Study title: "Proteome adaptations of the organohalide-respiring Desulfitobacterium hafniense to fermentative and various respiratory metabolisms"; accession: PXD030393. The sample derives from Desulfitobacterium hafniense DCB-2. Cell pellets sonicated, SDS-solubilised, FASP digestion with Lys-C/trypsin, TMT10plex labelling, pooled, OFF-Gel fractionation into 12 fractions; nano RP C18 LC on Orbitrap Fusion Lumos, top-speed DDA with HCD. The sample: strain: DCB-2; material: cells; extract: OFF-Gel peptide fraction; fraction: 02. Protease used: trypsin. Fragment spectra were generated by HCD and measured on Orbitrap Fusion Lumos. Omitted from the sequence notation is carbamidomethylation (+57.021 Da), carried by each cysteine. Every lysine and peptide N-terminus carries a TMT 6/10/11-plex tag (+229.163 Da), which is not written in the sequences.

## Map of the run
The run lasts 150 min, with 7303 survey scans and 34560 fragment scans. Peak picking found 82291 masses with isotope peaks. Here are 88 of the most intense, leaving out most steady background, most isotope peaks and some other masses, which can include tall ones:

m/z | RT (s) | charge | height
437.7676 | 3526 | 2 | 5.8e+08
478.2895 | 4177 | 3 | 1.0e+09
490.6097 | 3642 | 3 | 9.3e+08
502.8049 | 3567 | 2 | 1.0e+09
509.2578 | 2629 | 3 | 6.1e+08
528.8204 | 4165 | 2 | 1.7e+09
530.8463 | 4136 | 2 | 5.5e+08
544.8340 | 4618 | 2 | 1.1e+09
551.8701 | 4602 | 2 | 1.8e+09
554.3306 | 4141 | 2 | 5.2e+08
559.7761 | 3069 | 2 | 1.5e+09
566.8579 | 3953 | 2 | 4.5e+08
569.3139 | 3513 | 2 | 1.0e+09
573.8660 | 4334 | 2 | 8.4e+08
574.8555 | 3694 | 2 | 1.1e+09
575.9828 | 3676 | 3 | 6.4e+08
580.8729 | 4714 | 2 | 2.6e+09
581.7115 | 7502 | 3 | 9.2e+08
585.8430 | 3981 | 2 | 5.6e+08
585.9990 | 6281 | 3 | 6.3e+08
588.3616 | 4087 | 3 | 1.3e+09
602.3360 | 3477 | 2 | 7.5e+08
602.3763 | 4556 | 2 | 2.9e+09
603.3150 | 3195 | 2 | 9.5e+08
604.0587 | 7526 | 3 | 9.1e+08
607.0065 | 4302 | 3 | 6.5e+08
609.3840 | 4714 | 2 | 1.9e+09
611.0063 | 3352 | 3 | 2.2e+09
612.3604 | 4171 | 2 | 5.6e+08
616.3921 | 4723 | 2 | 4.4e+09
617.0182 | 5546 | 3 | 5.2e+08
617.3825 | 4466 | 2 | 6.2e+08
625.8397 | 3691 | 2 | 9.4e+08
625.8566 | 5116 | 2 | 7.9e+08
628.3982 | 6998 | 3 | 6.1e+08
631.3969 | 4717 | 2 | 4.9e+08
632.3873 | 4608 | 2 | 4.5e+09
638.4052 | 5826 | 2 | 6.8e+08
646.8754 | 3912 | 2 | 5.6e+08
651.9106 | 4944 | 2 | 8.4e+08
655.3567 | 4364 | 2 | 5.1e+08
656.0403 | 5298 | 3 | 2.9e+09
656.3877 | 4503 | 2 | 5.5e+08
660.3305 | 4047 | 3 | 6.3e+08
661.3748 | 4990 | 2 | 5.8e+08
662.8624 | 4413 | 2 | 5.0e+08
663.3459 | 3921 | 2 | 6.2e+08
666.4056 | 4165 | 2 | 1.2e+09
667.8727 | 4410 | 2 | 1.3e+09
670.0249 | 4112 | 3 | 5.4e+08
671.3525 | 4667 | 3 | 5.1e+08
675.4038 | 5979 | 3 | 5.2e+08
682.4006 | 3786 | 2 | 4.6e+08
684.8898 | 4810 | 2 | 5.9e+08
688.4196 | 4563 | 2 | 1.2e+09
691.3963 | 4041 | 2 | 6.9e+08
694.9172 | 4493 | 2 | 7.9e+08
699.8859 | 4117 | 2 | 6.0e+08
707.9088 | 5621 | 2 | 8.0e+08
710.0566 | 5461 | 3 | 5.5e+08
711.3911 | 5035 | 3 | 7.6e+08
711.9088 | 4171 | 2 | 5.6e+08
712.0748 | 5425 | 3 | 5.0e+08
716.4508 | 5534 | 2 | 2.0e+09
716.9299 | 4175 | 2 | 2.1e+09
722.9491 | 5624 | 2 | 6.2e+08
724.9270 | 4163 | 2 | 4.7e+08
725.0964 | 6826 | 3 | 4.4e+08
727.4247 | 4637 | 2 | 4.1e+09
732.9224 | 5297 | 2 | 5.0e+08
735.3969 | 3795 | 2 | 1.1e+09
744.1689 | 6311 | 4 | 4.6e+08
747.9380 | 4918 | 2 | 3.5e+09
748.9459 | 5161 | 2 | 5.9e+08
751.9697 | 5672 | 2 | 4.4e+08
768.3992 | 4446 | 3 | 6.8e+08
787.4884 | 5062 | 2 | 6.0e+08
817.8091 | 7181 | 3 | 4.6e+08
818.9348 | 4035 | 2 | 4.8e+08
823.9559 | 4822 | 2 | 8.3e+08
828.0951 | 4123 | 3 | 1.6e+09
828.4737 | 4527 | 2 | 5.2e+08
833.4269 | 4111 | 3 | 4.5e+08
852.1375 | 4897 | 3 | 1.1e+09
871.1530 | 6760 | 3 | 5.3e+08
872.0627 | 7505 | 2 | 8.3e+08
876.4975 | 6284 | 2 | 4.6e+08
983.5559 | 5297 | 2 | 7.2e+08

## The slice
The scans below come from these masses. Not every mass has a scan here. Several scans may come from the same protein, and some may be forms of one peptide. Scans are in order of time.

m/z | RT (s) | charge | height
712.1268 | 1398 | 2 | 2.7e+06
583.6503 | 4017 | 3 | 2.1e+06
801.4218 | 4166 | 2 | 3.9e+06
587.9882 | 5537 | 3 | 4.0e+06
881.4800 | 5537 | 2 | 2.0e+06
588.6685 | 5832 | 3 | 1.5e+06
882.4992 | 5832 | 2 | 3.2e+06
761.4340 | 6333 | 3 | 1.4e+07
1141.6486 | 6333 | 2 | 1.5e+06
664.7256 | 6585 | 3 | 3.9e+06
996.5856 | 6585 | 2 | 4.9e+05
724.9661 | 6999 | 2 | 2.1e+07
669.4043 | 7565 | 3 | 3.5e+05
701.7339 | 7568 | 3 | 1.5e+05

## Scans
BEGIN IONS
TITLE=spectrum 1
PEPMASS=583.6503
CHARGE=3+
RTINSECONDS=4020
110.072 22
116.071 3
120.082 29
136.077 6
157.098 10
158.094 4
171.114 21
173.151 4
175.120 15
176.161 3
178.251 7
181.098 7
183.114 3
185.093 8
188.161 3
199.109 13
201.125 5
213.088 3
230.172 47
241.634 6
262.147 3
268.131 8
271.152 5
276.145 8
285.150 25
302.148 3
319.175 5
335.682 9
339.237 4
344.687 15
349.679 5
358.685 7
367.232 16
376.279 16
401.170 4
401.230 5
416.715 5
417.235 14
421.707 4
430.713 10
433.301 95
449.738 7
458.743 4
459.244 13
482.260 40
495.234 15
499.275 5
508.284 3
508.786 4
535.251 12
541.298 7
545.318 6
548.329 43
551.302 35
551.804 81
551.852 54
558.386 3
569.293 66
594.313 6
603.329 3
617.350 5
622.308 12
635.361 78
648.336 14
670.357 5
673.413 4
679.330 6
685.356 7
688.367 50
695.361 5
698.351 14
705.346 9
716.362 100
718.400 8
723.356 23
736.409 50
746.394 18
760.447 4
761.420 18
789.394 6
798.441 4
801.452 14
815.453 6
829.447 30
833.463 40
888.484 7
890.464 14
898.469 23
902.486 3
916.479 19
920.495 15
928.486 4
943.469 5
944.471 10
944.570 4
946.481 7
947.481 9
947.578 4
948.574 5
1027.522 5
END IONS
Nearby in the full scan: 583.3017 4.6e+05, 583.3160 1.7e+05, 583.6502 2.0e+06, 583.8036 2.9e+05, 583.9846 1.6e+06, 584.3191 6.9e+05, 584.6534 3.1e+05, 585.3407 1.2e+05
Proposed sequence: HDSFISPTSDGK
Match probability: 99%
From: Glutamine synthetase catalytic region (Dhaf_1327, B8G265)
Fragment annotation: 110.072 is imm(H), 120.082 is imm(F), 157.098 is int SP-CO, 171.114 is int PT-CO, 181.098 is int PT-H2O, 183.114 is int IS-H2O, 185.093 is int SP, 199.109 is int PT, 201.125 is int IS, 230.172 is tag ion, 241.634 is b2 2+, 276.145 is b3-H2O 2+, 285.150 is b3 2+, 339.237 is a1, 349.679 is b4-H2O 2+, 358.685 is b4 2+, 367.232 is b1, 376.279 is y1, 401.170 is int PTSD, 417.235 is y6 2+, 433.301 is y2, 449.738 is b6-H2O 2+, 458.743 is b6 2+, 482.260 is b2, 508.284 is y8-H2O 2+, 508.786 is y8-NH3 2+, 541.298 is a3, 548.329 is y3, 569.293 is b3, 617.350 is y4-H2O, 635.361 is y4, 688.367 is a4, 698.351 is b4-H2O, 716.362 is b4, 718.400 is y5-H2O, 736.409 is y5, 801.452 is a5, 815.453 is y6-H2O, 829.447 is b5, 833.463 is y6, 888.484 is a6, 898.469 is b6-H2O, 902.486 is y7-H2O, 916.479 is b6, 920.495 is y7

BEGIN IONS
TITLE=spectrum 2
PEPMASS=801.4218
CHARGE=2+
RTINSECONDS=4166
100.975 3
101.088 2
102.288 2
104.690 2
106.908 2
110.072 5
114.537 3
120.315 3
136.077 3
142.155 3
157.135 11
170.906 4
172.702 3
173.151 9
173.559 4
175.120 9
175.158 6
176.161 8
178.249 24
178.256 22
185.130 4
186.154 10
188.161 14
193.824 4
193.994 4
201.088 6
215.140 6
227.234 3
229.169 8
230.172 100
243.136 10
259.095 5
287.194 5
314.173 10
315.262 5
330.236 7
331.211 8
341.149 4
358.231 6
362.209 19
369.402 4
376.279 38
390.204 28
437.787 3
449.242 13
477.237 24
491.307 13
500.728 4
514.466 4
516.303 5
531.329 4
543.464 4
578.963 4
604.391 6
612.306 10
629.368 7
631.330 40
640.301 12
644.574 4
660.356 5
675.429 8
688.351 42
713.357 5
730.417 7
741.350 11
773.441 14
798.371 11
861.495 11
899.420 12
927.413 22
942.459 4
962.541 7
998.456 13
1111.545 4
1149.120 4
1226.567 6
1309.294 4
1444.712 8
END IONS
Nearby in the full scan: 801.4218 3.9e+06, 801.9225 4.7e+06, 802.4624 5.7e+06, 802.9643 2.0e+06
Proposed sequence: CSYTGEALDK
Match probability: 99%
From: Glutamine synthetase catalytic region (Dhaf_1327, B8G265)
Fragment annotation: 136.077 is imm(Y), 230.172 is tag ion, 314.173 is int EAL, 362.209 is a1, 376.279 is y1, 390.204 is b1, 449.242 is a2, 477.237 is b2, 491.307 is y2, 604.391 is y3, 612.306 is a3, 640.301 is b3, 675.429 is y4, 713.357 is a4, 741.350 is b4, 798.371 is b5, 861.495 is y6, 899.420 is a6, 927.413 is b6, 962.541 is y7, 998.456 is b7, 1111.545 is b8, 1226.567 is b9

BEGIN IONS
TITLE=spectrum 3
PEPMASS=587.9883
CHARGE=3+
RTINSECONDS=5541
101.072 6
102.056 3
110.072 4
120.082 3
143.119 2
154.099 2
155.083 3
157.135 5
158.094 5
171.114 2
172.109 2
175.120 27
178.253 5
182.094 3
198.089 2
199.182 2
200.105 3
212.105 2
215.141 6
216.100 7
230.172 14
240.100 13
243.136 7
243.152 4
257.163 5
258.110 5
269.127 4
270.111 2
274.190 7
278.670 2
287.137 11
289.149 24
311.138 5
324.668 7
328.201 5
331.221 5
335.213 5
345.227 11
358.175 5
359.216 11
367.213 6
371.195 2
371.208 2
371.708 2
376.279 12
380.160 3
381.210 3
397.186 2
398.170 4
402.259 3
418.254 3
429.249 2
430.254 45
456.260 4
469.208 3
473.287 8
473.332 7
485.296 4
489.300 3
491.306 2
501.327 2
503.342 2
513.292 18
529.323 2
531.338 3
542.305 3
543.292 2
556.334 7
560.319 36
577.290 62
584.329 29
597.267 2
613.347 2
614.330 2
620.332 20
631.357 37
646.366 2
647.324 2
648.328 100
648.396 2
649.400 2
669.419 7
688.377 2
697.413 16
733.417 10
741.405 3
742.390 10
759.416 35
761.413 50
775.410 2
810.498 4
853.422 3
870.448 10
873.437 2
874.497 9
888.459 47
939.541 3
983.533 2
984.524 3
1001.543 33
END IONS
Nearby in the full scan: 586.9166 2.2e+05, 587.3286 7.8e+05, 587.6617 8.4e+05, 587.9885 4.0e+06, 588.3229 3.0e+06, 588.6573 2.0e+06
Proposed sequence: EAM[+15.9949]AIIEQASQAVR
Match probability: 99%
From: Metal dependent phosphohydrolase (Dhaf_3058, B8G020)
Fragment annotation: 101.072 is imm(Q), 102.056 is imm(E), 143.119 is int AV-CO, 158.094 is y1-NH3, 171.114 is int AV, 172.109 is int QA-CO, 175.120 is y1, 198.089 is int SQ-H2O, 200.105 is int QA, 215.141 is int IE-CO, 216.100 is int SQ, 230.172 is tag ion, 240.100 is int EQ-H2O, 243.136 is int IE, 257.163 is y2-NH3, 258.110 is int EQ, 269.127 is int QAS-H2O, 274.190 is y2, 287.137 is int QAS, 328.201 is y3-NH3, 331.221 is a1, 345.227 is y3, 358.175 is int ASQA, 359.216 is b1, 371.195 is int IEQ, 371.208 is y7-H2O 2+, 402.259 is a2, 430.254 is b2, 456.260 is y4-NH3, 473.287 is y4, 513.292 is b3-CH4SO, 542.305 is y5-H2O, 543.292 is y5-NH3, 560.319 is y5, 577.290 is b3, 584.329 is y11-H2O 2+, 613.347 is y6-H2O, 614.330 is y6-NH3, 620.332 is a4, 631.357 is y6, 648.328 is b4, 697.413 is b5-CH4SO, 733.417 is a5, 741.405 is y7-H2O, 742.390 is y7-NH3, 759.416 is y7, 761.413 is b5, 810.498 is b6-CH4SO, 870.448 is y8-H2O, 874.497 is b6, 888.459 is y8, 939.541 is b7-CH4SO, 983.533 is y9-H2O, 984.524 is y9-NH3, 1001.543 is y9

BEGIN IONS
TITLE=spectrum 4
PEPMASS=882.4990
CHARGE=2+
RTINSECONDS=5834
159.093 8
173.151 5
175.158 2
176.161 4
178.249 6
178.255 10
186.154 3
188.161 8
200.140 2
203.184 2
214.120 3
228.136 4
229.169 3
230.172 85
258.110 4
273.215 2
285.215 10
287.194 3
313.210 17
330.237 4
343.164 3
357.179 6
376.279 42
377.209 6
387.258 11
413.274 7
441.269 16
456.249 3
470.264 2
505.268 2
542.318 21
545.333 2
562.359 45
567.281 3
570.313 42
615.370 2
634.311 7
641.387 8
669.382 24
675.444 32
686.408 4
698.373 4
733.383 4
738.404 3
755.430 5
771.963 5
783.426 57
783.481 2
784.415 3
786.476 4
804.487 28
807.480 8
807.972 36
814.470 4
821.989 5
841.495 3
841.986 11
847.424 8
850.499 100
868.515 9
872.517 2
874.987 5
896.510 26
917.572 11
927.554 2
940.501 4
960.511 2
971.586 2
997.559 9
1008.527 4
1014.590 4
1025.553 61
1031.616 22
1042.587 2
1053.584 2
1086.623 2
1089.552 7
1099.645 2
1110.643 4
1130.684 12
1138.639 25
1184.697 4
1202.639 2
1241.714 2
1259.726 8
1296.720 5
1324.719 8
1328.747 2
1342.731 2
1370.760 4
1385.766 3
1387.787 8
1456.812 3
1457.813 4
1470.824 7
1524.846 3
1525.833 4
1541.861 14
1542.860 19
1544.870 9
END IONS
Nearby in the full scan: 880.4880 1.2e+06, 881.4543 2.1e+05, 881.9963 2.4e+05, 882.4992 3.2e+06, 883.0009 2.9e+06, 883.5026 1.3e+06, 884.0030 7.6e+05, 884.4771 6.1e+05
Proposed sequence: M[+15.9949]QEVNIELWK
Match probability: 99%
From: Glutamine synthetase catalytic region (Dhaf_1327, B8G265)
Fragment annotation: 159.093 is imm(W), 230.172 is tag ion, 343.164 is int EVN, 357.179 is int QEV, 376.279 is y1, 377.209 is b1, 441.269 is b2-CH4SO, 456.249 is int EVNI, 470.264 is int NIEL, 505.268 is b2, 545.333 is y2-NH3, 562.359 is y2, 570.313 is b3-CH4SO, 634.311 is b3, 669.382 is b4-CH4SO, 675.444 is y3, 733.383 is b4, 783.426 is b5-CH4SO, 786.476 is y4-H2O, 804.487 is y4, 847.424 is b5, 850.499 is prec-CH4SO 2+, 896.510 is b6-CH4SO, 917.572 is y5, 960.511 is b6, 1014.590 is y6-NH3, 1025.553 is b7-CH4SO, 1031.616 is y6, 1089.552 is b7, 1130.684 is y7, 1138.639 is b8-CH4SO, 1202.639 is b8, 1241.714 is y8-H2O, 1259.726 is y8, 1324.719 is b9-CH4SO, 1370.760 is y9-NH3, 1387.787 is y9

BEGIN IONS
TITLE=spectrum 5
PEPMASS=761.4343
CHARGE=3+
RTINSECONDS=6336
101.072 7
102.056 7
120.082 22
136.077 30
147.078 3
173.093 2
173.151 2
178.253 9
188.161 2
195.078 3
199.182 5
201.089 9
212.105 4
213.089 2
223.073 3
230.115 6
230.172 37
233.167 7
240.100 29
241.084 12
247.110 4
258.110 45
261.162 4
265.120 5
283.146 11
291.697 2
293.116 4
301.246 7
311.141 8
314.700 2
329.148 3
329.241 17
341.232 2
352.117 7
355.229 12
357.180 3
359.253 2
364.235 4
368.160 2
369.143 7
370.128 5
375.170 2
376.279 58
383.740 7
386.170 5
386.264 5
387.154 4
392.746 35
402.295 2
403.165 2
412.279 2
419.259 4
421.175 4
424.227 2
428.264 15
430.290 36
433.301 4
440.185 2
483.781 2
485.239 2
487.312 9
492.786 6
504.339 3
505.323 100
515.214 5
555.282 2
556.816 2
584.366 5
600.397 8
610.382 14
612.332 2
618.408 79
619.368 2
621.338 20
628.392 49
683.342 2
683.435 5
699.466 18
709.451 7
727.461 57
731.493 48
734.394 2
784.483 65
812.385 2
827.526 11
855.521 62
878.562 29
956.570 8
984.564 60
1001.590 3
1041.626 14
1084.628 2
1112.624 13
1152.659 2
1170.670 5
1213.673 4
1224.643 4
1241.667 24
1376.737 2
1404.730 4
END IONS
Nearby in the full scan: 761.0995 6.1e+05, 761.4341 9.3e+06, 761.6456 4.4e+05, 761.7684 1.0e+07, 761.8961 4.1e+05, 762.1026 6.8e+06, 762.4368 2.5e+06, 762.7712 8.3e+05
Proposed sequence: VTPTVGAEQEYFLIEK
Match probability: 99%
From: Glutamine synthetase catalytic region (Dhaf_1327, B8G265)
Fragment annotation: 101.072 is imm(Q), 102.056 is imm(E), 120.082 is imm(F), 136.077 is imm(Y), 173.093 is int AE-CO, 201.089 is int AE, 230.115 is int EQ-CO, 230.172 is tag ion, 233.167 is int FL-CO, 240.100 is int EQ-H2O, 258.110 is int EQ, 261.162 is int FL, 265.120 is int EY-CO, 283.146 is int YF-CO, 293.116 is int EY, 301.246 is a1, 311.141 is int YF, 329.148 is int AEQ, 329.241 is b1, 357.180 is int VGAE, 359.253 is y1-NH3, 369.143 is int EQE-H2O, 376.279 is y1, 386.170 is int GAEQ, 387.154 is int EQE, 402.295 is a2, 403.165 is int QEY-H2O, 412.279 is b2-H2O, 421.175 is int QEY, 424.227 is int YFL, 430.290 is b2, 440.185 is int EYF, 487.312 is y2-H2O, 505.323 is y2, 555.282 is int PTVGAE, 600.397 is y3-H2O, 610.382 is b4-H2O, 618.408 is y3, 628.392 is b4, 699.466 is a5, 709.451 is b5-H2O, 727.461 is b5, 731.493 is y4, 784.483 is b6, 827.526 is a7, 855.521 is b7, 878.562 is y5, 956.570 is a8, 984.564 is b8, 1041.626 is y6, 1084.628 is a9, 1112.624 is b9, 1152.659 is y7-H2O, 1170.670 is y7, 1213.673 is a10, 1224.643 is b10-NH3, 1241.667 is b10, 1376.737 is a11, 1404.730 is b11

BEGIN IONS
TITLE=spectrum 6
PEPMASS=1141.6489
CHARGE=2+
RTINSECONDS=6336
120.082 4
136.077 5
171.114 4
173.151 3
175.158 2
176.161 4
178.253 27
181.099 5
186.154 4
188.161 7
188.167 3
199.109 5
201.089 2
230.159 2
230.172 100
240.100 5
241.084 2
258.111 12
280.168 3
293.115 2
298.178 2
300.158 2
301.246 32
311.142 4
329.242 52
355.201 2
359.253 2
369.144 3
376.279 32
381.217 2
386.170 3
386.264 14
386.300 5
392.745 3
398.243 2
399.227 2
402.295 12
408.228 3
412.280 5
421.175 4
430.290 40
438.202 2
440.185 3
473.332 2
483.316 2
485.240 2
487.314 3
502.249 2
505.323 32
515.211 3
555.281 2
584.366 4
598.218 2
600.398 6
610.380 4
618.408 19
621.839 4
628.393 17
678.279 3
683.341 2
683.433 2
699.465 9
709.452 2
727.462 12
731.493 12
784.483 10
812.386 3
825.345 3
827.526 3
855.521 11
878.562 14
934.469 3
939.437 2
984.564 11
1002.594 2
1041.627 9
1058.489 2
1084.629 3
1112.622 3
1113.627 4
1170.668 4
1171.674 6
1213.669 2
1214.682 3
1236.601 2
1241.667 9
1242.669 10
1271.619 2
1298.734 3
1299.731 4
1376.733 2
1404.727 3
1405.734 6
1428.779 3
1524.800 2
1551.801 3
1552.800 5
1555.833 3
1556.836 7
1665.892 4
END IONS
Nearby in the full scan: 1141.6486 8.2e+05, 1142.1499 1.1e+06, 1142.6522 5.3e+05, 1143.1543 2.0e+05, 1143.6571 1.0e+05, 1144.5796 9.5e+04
Same neutral mass as scan 5, in a different charge state and at about the same time. Shared peaks include scan 5's b11, y1, y2, y3, y4, y5, y6 and y7.
Proposed sequence: VTPTVGAEQEYFLIEK
Match probability: 99%
From: Glutamine synthetase catalytic region (Dhaf_1327, B8G265)
Fragment annotation: 120.082 is imm(F), 136.077 is imm(Y), 171.114 is int TP-CO, 181.099 is int TP-H2O, 199.109 is int TP, 201.089 is int AE, 230.172 is tag ion, 240.100 is int EQ-H2O, 258.111 is int EQ, 280.168 is int PTV-H2O, 293.115 is int EY, 298.178 is int PTV, 300.158 is int TPT, 301.246 is a1, 311.142 is int YF, 329.242 is b1, 355.201 is int PTVG, 359.253 is y1-NH3, 376.279 is y1, 386.170 is int GAEQ, 399.227 is int TPTV, 402.295 is a2, 412.280 is b2-H2O, 421.175 is int QEY, 430.290 is b2, 440.185 is int EYF, 487.314 is y2-H2O, 505.323 is y2, 555.281 is int PTVGAE, 600.398 is y3-H2O, 610.380 is b4-H2O, 618.408 is y3, 628.393 is b4, 699.465 is a5, 709.452 is b5-H2O, 727.462 is b5, 731.493 is y4, 784.483 is b6, 827.526 is a7, 855.521 is b7, 878.562 is y5, 984.564 is b8, 1041.627 is y6, 1084.629 is a9, 1112.622 is b9, 1113.627 is b9 13C, 1170.668 is y7, 1171.674 is y7 13C, 1213.669 is a10, 1214.682 is a10 13C, 1241.667 is b10, 1242.669 is b10 13C, 1298.734 is y8, 1299.731 is y8 13C, 1376.733 is a11, 1404.727 is b11, 1551.801 is b12, 1552.800 is b12 13C, 1555.833 is y11

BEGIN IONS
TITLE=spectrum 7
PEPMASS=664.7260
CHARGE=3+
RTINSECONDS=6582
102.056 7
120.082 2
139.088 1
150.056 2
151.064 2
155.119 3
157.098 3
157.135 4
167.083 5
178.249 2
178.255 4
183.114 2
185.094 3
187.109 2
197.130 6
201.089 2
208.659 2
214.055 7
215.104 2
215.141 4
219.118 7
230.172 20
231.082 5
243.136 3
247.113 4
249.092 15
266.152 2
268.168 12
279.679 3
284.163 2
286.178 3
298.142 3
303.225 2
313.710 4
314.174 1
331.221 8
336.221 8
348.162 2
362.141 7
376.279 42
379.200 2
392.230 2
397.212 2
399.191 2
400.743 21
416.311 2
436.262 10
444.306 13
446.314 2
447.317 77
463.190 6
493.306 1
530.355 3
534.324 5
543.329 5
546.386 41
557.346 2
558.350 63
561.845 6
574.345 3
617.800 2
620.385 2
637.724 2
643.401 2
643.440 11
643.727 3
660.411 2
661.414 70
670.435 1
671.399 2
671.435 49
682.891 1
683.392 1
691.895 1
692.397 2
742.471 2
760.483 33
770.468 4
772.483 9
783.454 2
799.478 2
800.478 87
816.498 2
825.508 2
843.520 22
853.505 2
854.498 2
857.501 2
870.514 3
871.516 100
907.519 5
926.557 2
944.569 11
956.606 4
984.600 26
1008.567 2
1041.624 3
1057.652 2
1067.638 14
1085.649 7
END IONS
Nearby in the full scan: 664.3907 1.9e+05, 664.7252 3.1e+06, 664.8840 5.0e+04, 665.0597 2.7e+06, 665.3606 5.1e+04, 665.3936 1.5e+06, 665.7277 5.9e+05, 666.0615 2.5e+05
Proposed sequence: TINIEALTM[+15.9949]VDVAK
Match probability: 99%
From: Glutamine synthetase catalytic region (Dhaf_1327, B8G265)
Fragment annotation: 102.056 is imm(E), 187.109 is int VD-CO, 197.130 is int LT-H2O, 201.089 is int EA, 215.104 is int VD, 215.141 is int LT, 219.118 is int M[+15.9949]V-CO, 230.172 is tag ion, 231.082 is int TM[+15.9949]-H2O, 243.136 is int IE, 247.113 is int M[+15.9949]V, 249.092 is int TM[+15.9949], 268.168 is int ALT-H2O, 286.178 is int ALT, 303.225 is a1, 314.174 is int IEA, 331.221 is b1, 348.162 is int TM[+15.9949]V, 362.141 is int M[+15.9949]VD, 376.279 is y1, 416.311 is a2, 444.306 is b2, 447.317 is y2, 463.190 is int TM[+15.9949]VD, 530.355 is a3, 546.386 is y3, 558.350 is b3, 643.401 is y4-H2O, 643.440 is a4, 661.414 is y4, 671.435 is b4, 742.471 is y5-H2O, 760.483 is y5, 772.483 is a5, 783.454 is b5-NH3, 800.478 is b5, 843.520 is a6, 853.505 is b6-H2O, 871.516 is b6, 907.519 is y6, 944.569 is y7-CH4SO, 956.606 is a7, 984.600 is b7, 1008.567 is y7, 1057.652 is a8, 1067.638 is b8-H2O, 1085.649 is b8

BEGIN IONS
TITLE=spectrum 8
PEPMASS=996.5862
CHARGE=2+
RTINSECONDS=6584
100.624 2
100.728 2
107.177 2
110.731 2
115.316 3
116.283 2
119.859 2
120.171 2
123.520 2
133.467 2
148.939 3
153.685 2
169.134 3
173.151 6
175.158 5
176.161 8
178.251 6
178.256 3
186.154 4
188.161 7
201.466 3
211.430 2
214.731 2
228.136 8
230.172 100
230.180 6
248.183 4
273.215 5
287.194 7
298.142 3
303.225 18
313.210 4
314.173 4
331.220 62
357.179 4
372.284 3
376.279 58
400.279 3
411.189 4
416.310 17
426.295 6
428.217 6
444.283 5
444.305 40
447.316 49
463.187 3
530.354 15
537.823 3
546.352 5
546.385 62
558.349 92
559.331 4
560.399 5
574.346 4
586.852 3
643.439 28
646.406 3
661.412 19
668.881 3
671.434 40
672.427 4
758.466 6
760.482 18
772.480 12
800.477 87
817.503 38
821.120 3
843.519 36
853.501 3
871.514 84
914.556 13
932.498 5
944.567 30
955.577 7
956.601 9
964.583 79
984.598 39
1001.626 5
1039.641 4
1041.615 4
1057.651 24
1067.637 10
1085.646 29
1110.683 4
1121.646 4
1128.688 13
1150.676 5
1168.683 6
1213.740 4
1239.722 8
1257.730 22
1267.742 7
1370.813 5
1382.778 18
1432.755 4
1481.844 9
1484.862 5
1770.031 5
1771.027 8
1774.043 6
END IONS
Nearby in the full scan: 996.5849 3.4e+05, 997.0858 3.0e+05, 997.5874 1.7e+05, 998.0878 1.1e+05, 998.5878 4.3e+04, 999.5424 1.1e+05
The same neutral mass as scan 7, at another charge and at about the same time. Shared peaks include scan 7's b6, b7, b8, y1, y2, y3, y4 and y5.
Proposed sequence: TINIEALTM[+15.9949]VDVAK
Match probability: 99%
From: Glutamine synthetase catalytic region (Dhaf_1327, B8G265)
Fragment annotation: 228.136 is int IN, 230.172 is tag ion, 303.225 is a1, 314.173 is int IEA, 331.220 is b1, 357.179 is int NIE, 376.279 is y1, 416.310 is a2, 426.295 is b2-H2O, 428.217 is int NIEA, 444.305 is b2, 447.316 is y2, 463.187 is int TM[+15.9949]VD, 530.354 is a3, 546.385 is y3, 558.349 is b3, 643.439 is a4, 661.412 is y4, 671.434 is b4, 760.482 is y5, 772.480 is a5, 800.477 is b5, 843.519 is a6, 853.501 is b6-H2O, 871.514 is b6, 944.567 is y7-CH4SO, 956.601 is a7, 964.583 is prec-CH4SO 2+, 984.598 is b7, 1057.651 is a8, 1067.637 is b8-H2O, 1085.646 is b8, 1121.646 is y8, 1128.688 is y9-CH4SO, 1168.683 is b9-CH4SO, 1257.730 is y10-CH4SO, 1370.813 is y11-CH4SO, 1382.778 is b11-CH4SO, 1481.844 is b12-CH4SO, 1484.862 is y12-CH4SO

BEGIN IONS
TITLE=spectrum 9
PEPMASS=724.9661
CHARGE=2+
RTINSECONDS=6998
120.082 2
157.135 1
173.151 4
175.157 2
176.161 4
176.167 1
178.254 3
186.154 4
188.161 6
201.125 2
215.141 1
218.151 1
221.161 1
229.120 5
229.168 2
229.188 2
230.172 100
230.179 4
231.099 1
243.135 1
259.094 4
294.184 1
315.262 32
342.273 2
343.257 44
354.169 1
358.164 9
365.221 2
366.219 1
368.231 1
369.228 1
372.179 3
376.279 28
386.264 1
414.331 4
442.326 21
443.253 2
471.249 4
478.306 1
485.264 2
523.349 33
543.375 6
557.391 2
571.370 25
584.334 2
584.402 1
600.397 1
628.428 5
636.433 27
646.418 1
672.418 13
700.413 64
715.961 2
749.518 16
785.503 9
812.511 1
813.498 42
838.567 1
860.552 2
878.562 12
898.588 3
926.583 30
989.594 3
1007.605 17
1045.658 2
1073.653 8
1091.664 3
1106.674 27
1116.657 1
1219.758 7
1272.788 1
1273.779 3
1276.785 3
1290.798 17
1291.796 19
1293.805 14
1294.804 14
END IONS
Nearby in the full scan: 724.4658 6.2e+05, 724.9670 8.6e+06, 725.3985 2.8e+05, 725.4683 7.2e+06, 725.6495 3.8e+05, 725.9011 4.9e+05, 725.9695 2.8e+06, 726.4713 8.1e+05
Proposed sequence: IVEEILFK
Match probability: 99%
From: Metal dependent phosphohydrolase (Dhaf_3058, B8G020)
Fragment annotation: 120.082 is imm(F), 201.125 is int VE-CO, 215.141 is int EI-CO, 229.120 is int VE, 230.172 is tag ion, 231.099 is int EE-CO, 243.135 is int EI, 259.094 is int EE, 315.262 is a1, 343.257 is b1, 354.169 is int EEI-H2O, 358.164 is int VEE, 372.179 is int EEI, 376.279 is y1, 414.331 is a2, 442.326 is b2, 471.249 is int VEEI, 485.264 is int EEIL, 523.349 is y2, 543.375 is a3, 571.370 is b3, 636.433 is y3, 672.418 is a4, 700.413 is b4, 715.961 is prec-H2O 2+, 749.518 is y4, 785.503 is a5, 813.498 is b5, 860.552 is y5-H2O, 878.562 is y5, 898.588 is a6, 926.583 is b6, 989.594 is y6-H2O, 1007.605 is y6, 1045.658 is a7, 1073.653 is b7, 1106.674 is y7

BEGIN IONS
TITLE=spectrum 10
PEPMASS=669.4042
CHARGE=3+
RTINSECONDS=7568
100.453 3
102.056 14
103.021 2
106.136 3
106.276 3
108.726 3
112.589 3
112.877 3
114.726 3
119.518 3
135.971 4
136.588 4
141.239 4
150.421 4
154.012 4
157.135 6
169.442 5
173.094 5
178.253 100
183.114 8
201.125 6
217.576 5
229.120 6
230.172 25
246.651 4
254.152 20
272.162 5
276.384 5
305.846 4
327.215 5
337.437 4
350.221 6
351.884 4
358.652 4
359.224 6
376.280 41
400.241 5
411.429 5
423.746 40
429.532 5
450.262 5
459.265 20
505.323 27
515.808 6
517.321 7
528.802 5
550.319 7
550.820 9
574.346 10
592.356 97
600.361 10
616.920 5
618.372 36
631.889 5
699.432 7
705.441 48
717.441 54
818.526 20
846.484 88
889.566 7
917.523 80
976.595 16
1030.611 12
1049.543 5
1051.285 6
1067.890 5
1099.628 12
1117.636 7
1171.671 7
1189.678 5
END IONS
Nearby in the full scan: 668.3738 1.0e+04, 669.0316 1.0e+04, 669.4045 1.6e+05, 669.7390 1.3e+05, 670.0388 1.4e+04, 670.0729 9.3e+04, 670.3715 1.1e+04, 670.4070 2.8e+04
Proposed sequence: LSSTVEAISALISEK
Match probability: 99%
From: Glutamine synthetase catalytic region (Dhaf_1327, B8G265)
Fragment annotation: 102.056 is imm(E), 183.114 is int TV-H2O, 201.125 is int TV, 229.120 is int VE, 230.172 is tag ion, 254.152 is int AIS-H2O, 272.162 is int AIS, 376.280 is y1, 505.323 is y2, 517.321 is b3, 574.346 is y3-H2O, 592.356 is y3, 600.361 is b4-H2O, 618.372 is b4, 699.432 is b5-H2O, 705.441 is y4, 717.441 is b5, 818.526 is y5, 846.484 is b6, 889.566 is y6, 917.523 is b7, 976.595 is y7, 1030.611 is b8, 1099.628 is b9-H2O, 1117.636 is b9

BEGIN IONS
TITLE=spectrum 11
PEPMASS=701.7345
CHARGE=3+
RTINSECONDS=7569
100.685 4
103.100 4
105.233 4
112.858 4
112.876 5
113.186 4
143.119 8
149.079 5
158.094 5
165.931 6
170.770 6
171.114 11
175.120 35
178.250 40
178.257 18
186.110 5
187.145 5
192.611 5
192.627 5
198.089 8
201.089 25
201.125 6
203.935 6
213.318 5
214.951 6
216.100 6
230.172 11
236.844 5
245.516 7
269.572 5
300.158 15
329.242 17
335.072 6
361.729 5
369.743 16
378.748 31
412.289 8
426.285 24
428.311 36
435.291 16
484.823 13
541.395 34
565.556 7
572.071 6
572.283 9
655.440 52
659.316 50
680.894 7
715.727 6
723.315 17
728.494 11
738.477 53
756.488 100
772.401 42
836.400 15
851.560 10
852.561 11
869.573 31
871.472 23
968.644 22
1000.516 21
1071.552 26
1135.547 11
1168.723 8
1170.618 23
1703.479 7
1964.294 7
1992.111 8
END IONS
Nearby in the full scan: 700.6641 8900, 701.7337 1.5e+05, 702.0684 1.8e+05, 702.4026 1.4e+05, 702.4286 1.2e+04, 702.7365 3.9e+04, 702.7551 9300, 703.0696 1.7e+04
Proposed sequence: VVINTIVAEVLSQM[+15.9949]ADR
Match probability: 99%
From: Glutamine synthetase catalytic region (Dhaf_1327, B8G265)
Fragment annotation: 143.119 is int VA-CO, 158.094 is y1-NH3, 171.114 is int VA, 175.120 is y1, 198.089 is int NT-H2O, 201.089 is int AE, 201.125 is int LS, 216.100 is int NT, 230.172 is tag ion, 300.158 is int VAE, 329.242 is b1, 428.311 is b2, 541.395 is b3, 572.283 is y5-CH4SO, 655.440 is b4, 659.316 is y6-CH4SO, 723.315 is y6, 728.494 is a5, 738.477 is b5-H2O, 756.488 is b5, 772.401 is y7-CH4SO, 836.400 is y7, 851.560 is b6-H2O, 869.573 is b6, 871.472 is y8-CH4SO, 968.644 is b7, 1000.516 is y9-CH4SO, 1071.552 is y10-CH4SO, 1135.547 is y10, 1168.723 is b9, 1170.618 is y11-CH4SO

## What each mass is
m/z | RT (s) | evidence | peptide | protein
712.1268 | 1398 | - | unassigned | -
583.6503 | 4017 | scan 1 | HDSFISPTSDGK | Glutamine synthetase catalytic region (B8G265)
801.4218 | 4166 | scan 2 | CSYTGEALDK | Glutamine synthetase catalytic region (B8G265)
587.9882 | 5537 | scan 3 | EAM[+15.9949]AIIEQASQAVR | Metal dependent phosphohydrolase (B8G020)
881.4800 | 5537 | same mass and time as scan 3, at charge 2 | EAM[+15.9949]AIIEQASQAVR | Metal dependent phosphohydrolase (B8G020)
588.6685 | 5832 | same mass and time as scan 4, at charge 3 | M[+15.9949]QEVNIELWK | Glutamine synthetase catalytic region (B8G265)
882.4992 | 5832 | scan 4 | M[+15.9949]QEVNIELWK | Glutamine synthetase catalytic region (B8G265)
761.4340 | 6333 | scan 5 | VTPTVGAEQEYFLIEK | Glutamine synthetase catalytic region (B8G265)
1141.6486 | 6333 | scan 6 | VTPTVGAEQEYFLIEK | Glutamine synthetase catalytic region (B8G265)
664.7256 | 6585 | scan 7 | TINIEALTM[+15.9949]VDVAK | Glutamine synthetase catalytic region (B8G265)
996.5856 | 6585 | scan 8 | TINIEALTM[+15.9949]VDVAK | Glutamine synthetase catalytic region (B8G265)
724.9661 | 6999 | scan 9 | IVEEILFK | Metal dependent phosphohydrolase (B8G020)
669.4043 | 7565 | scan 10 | LSSTVEAISALISEK | Glutamine synthetase catalytic region (B8G265)
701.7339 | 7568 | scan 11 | VVINTIVAEVLSQM[+15.9949]ADR | Glutamine synthetase catalytic region (B8G265)

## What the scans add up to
- Scans 1, 2, 4, 5, 6, 7, 8, 10 and 11: 7 peptides of Glutamine synthetase catalytic region (Dhaf_1327, B8G265). These scans cover residues 75-86, 147-156, 186-201, 244-253, 462-478, 526-540 and 570-583 of its 697 residues.
- Scans 3 and 9: 2 peptides of Metal dependent phosphohydrolase (Dhaf_3058, B8G020). These scans cover residues 73-86 and 103-110 of its 352 residues.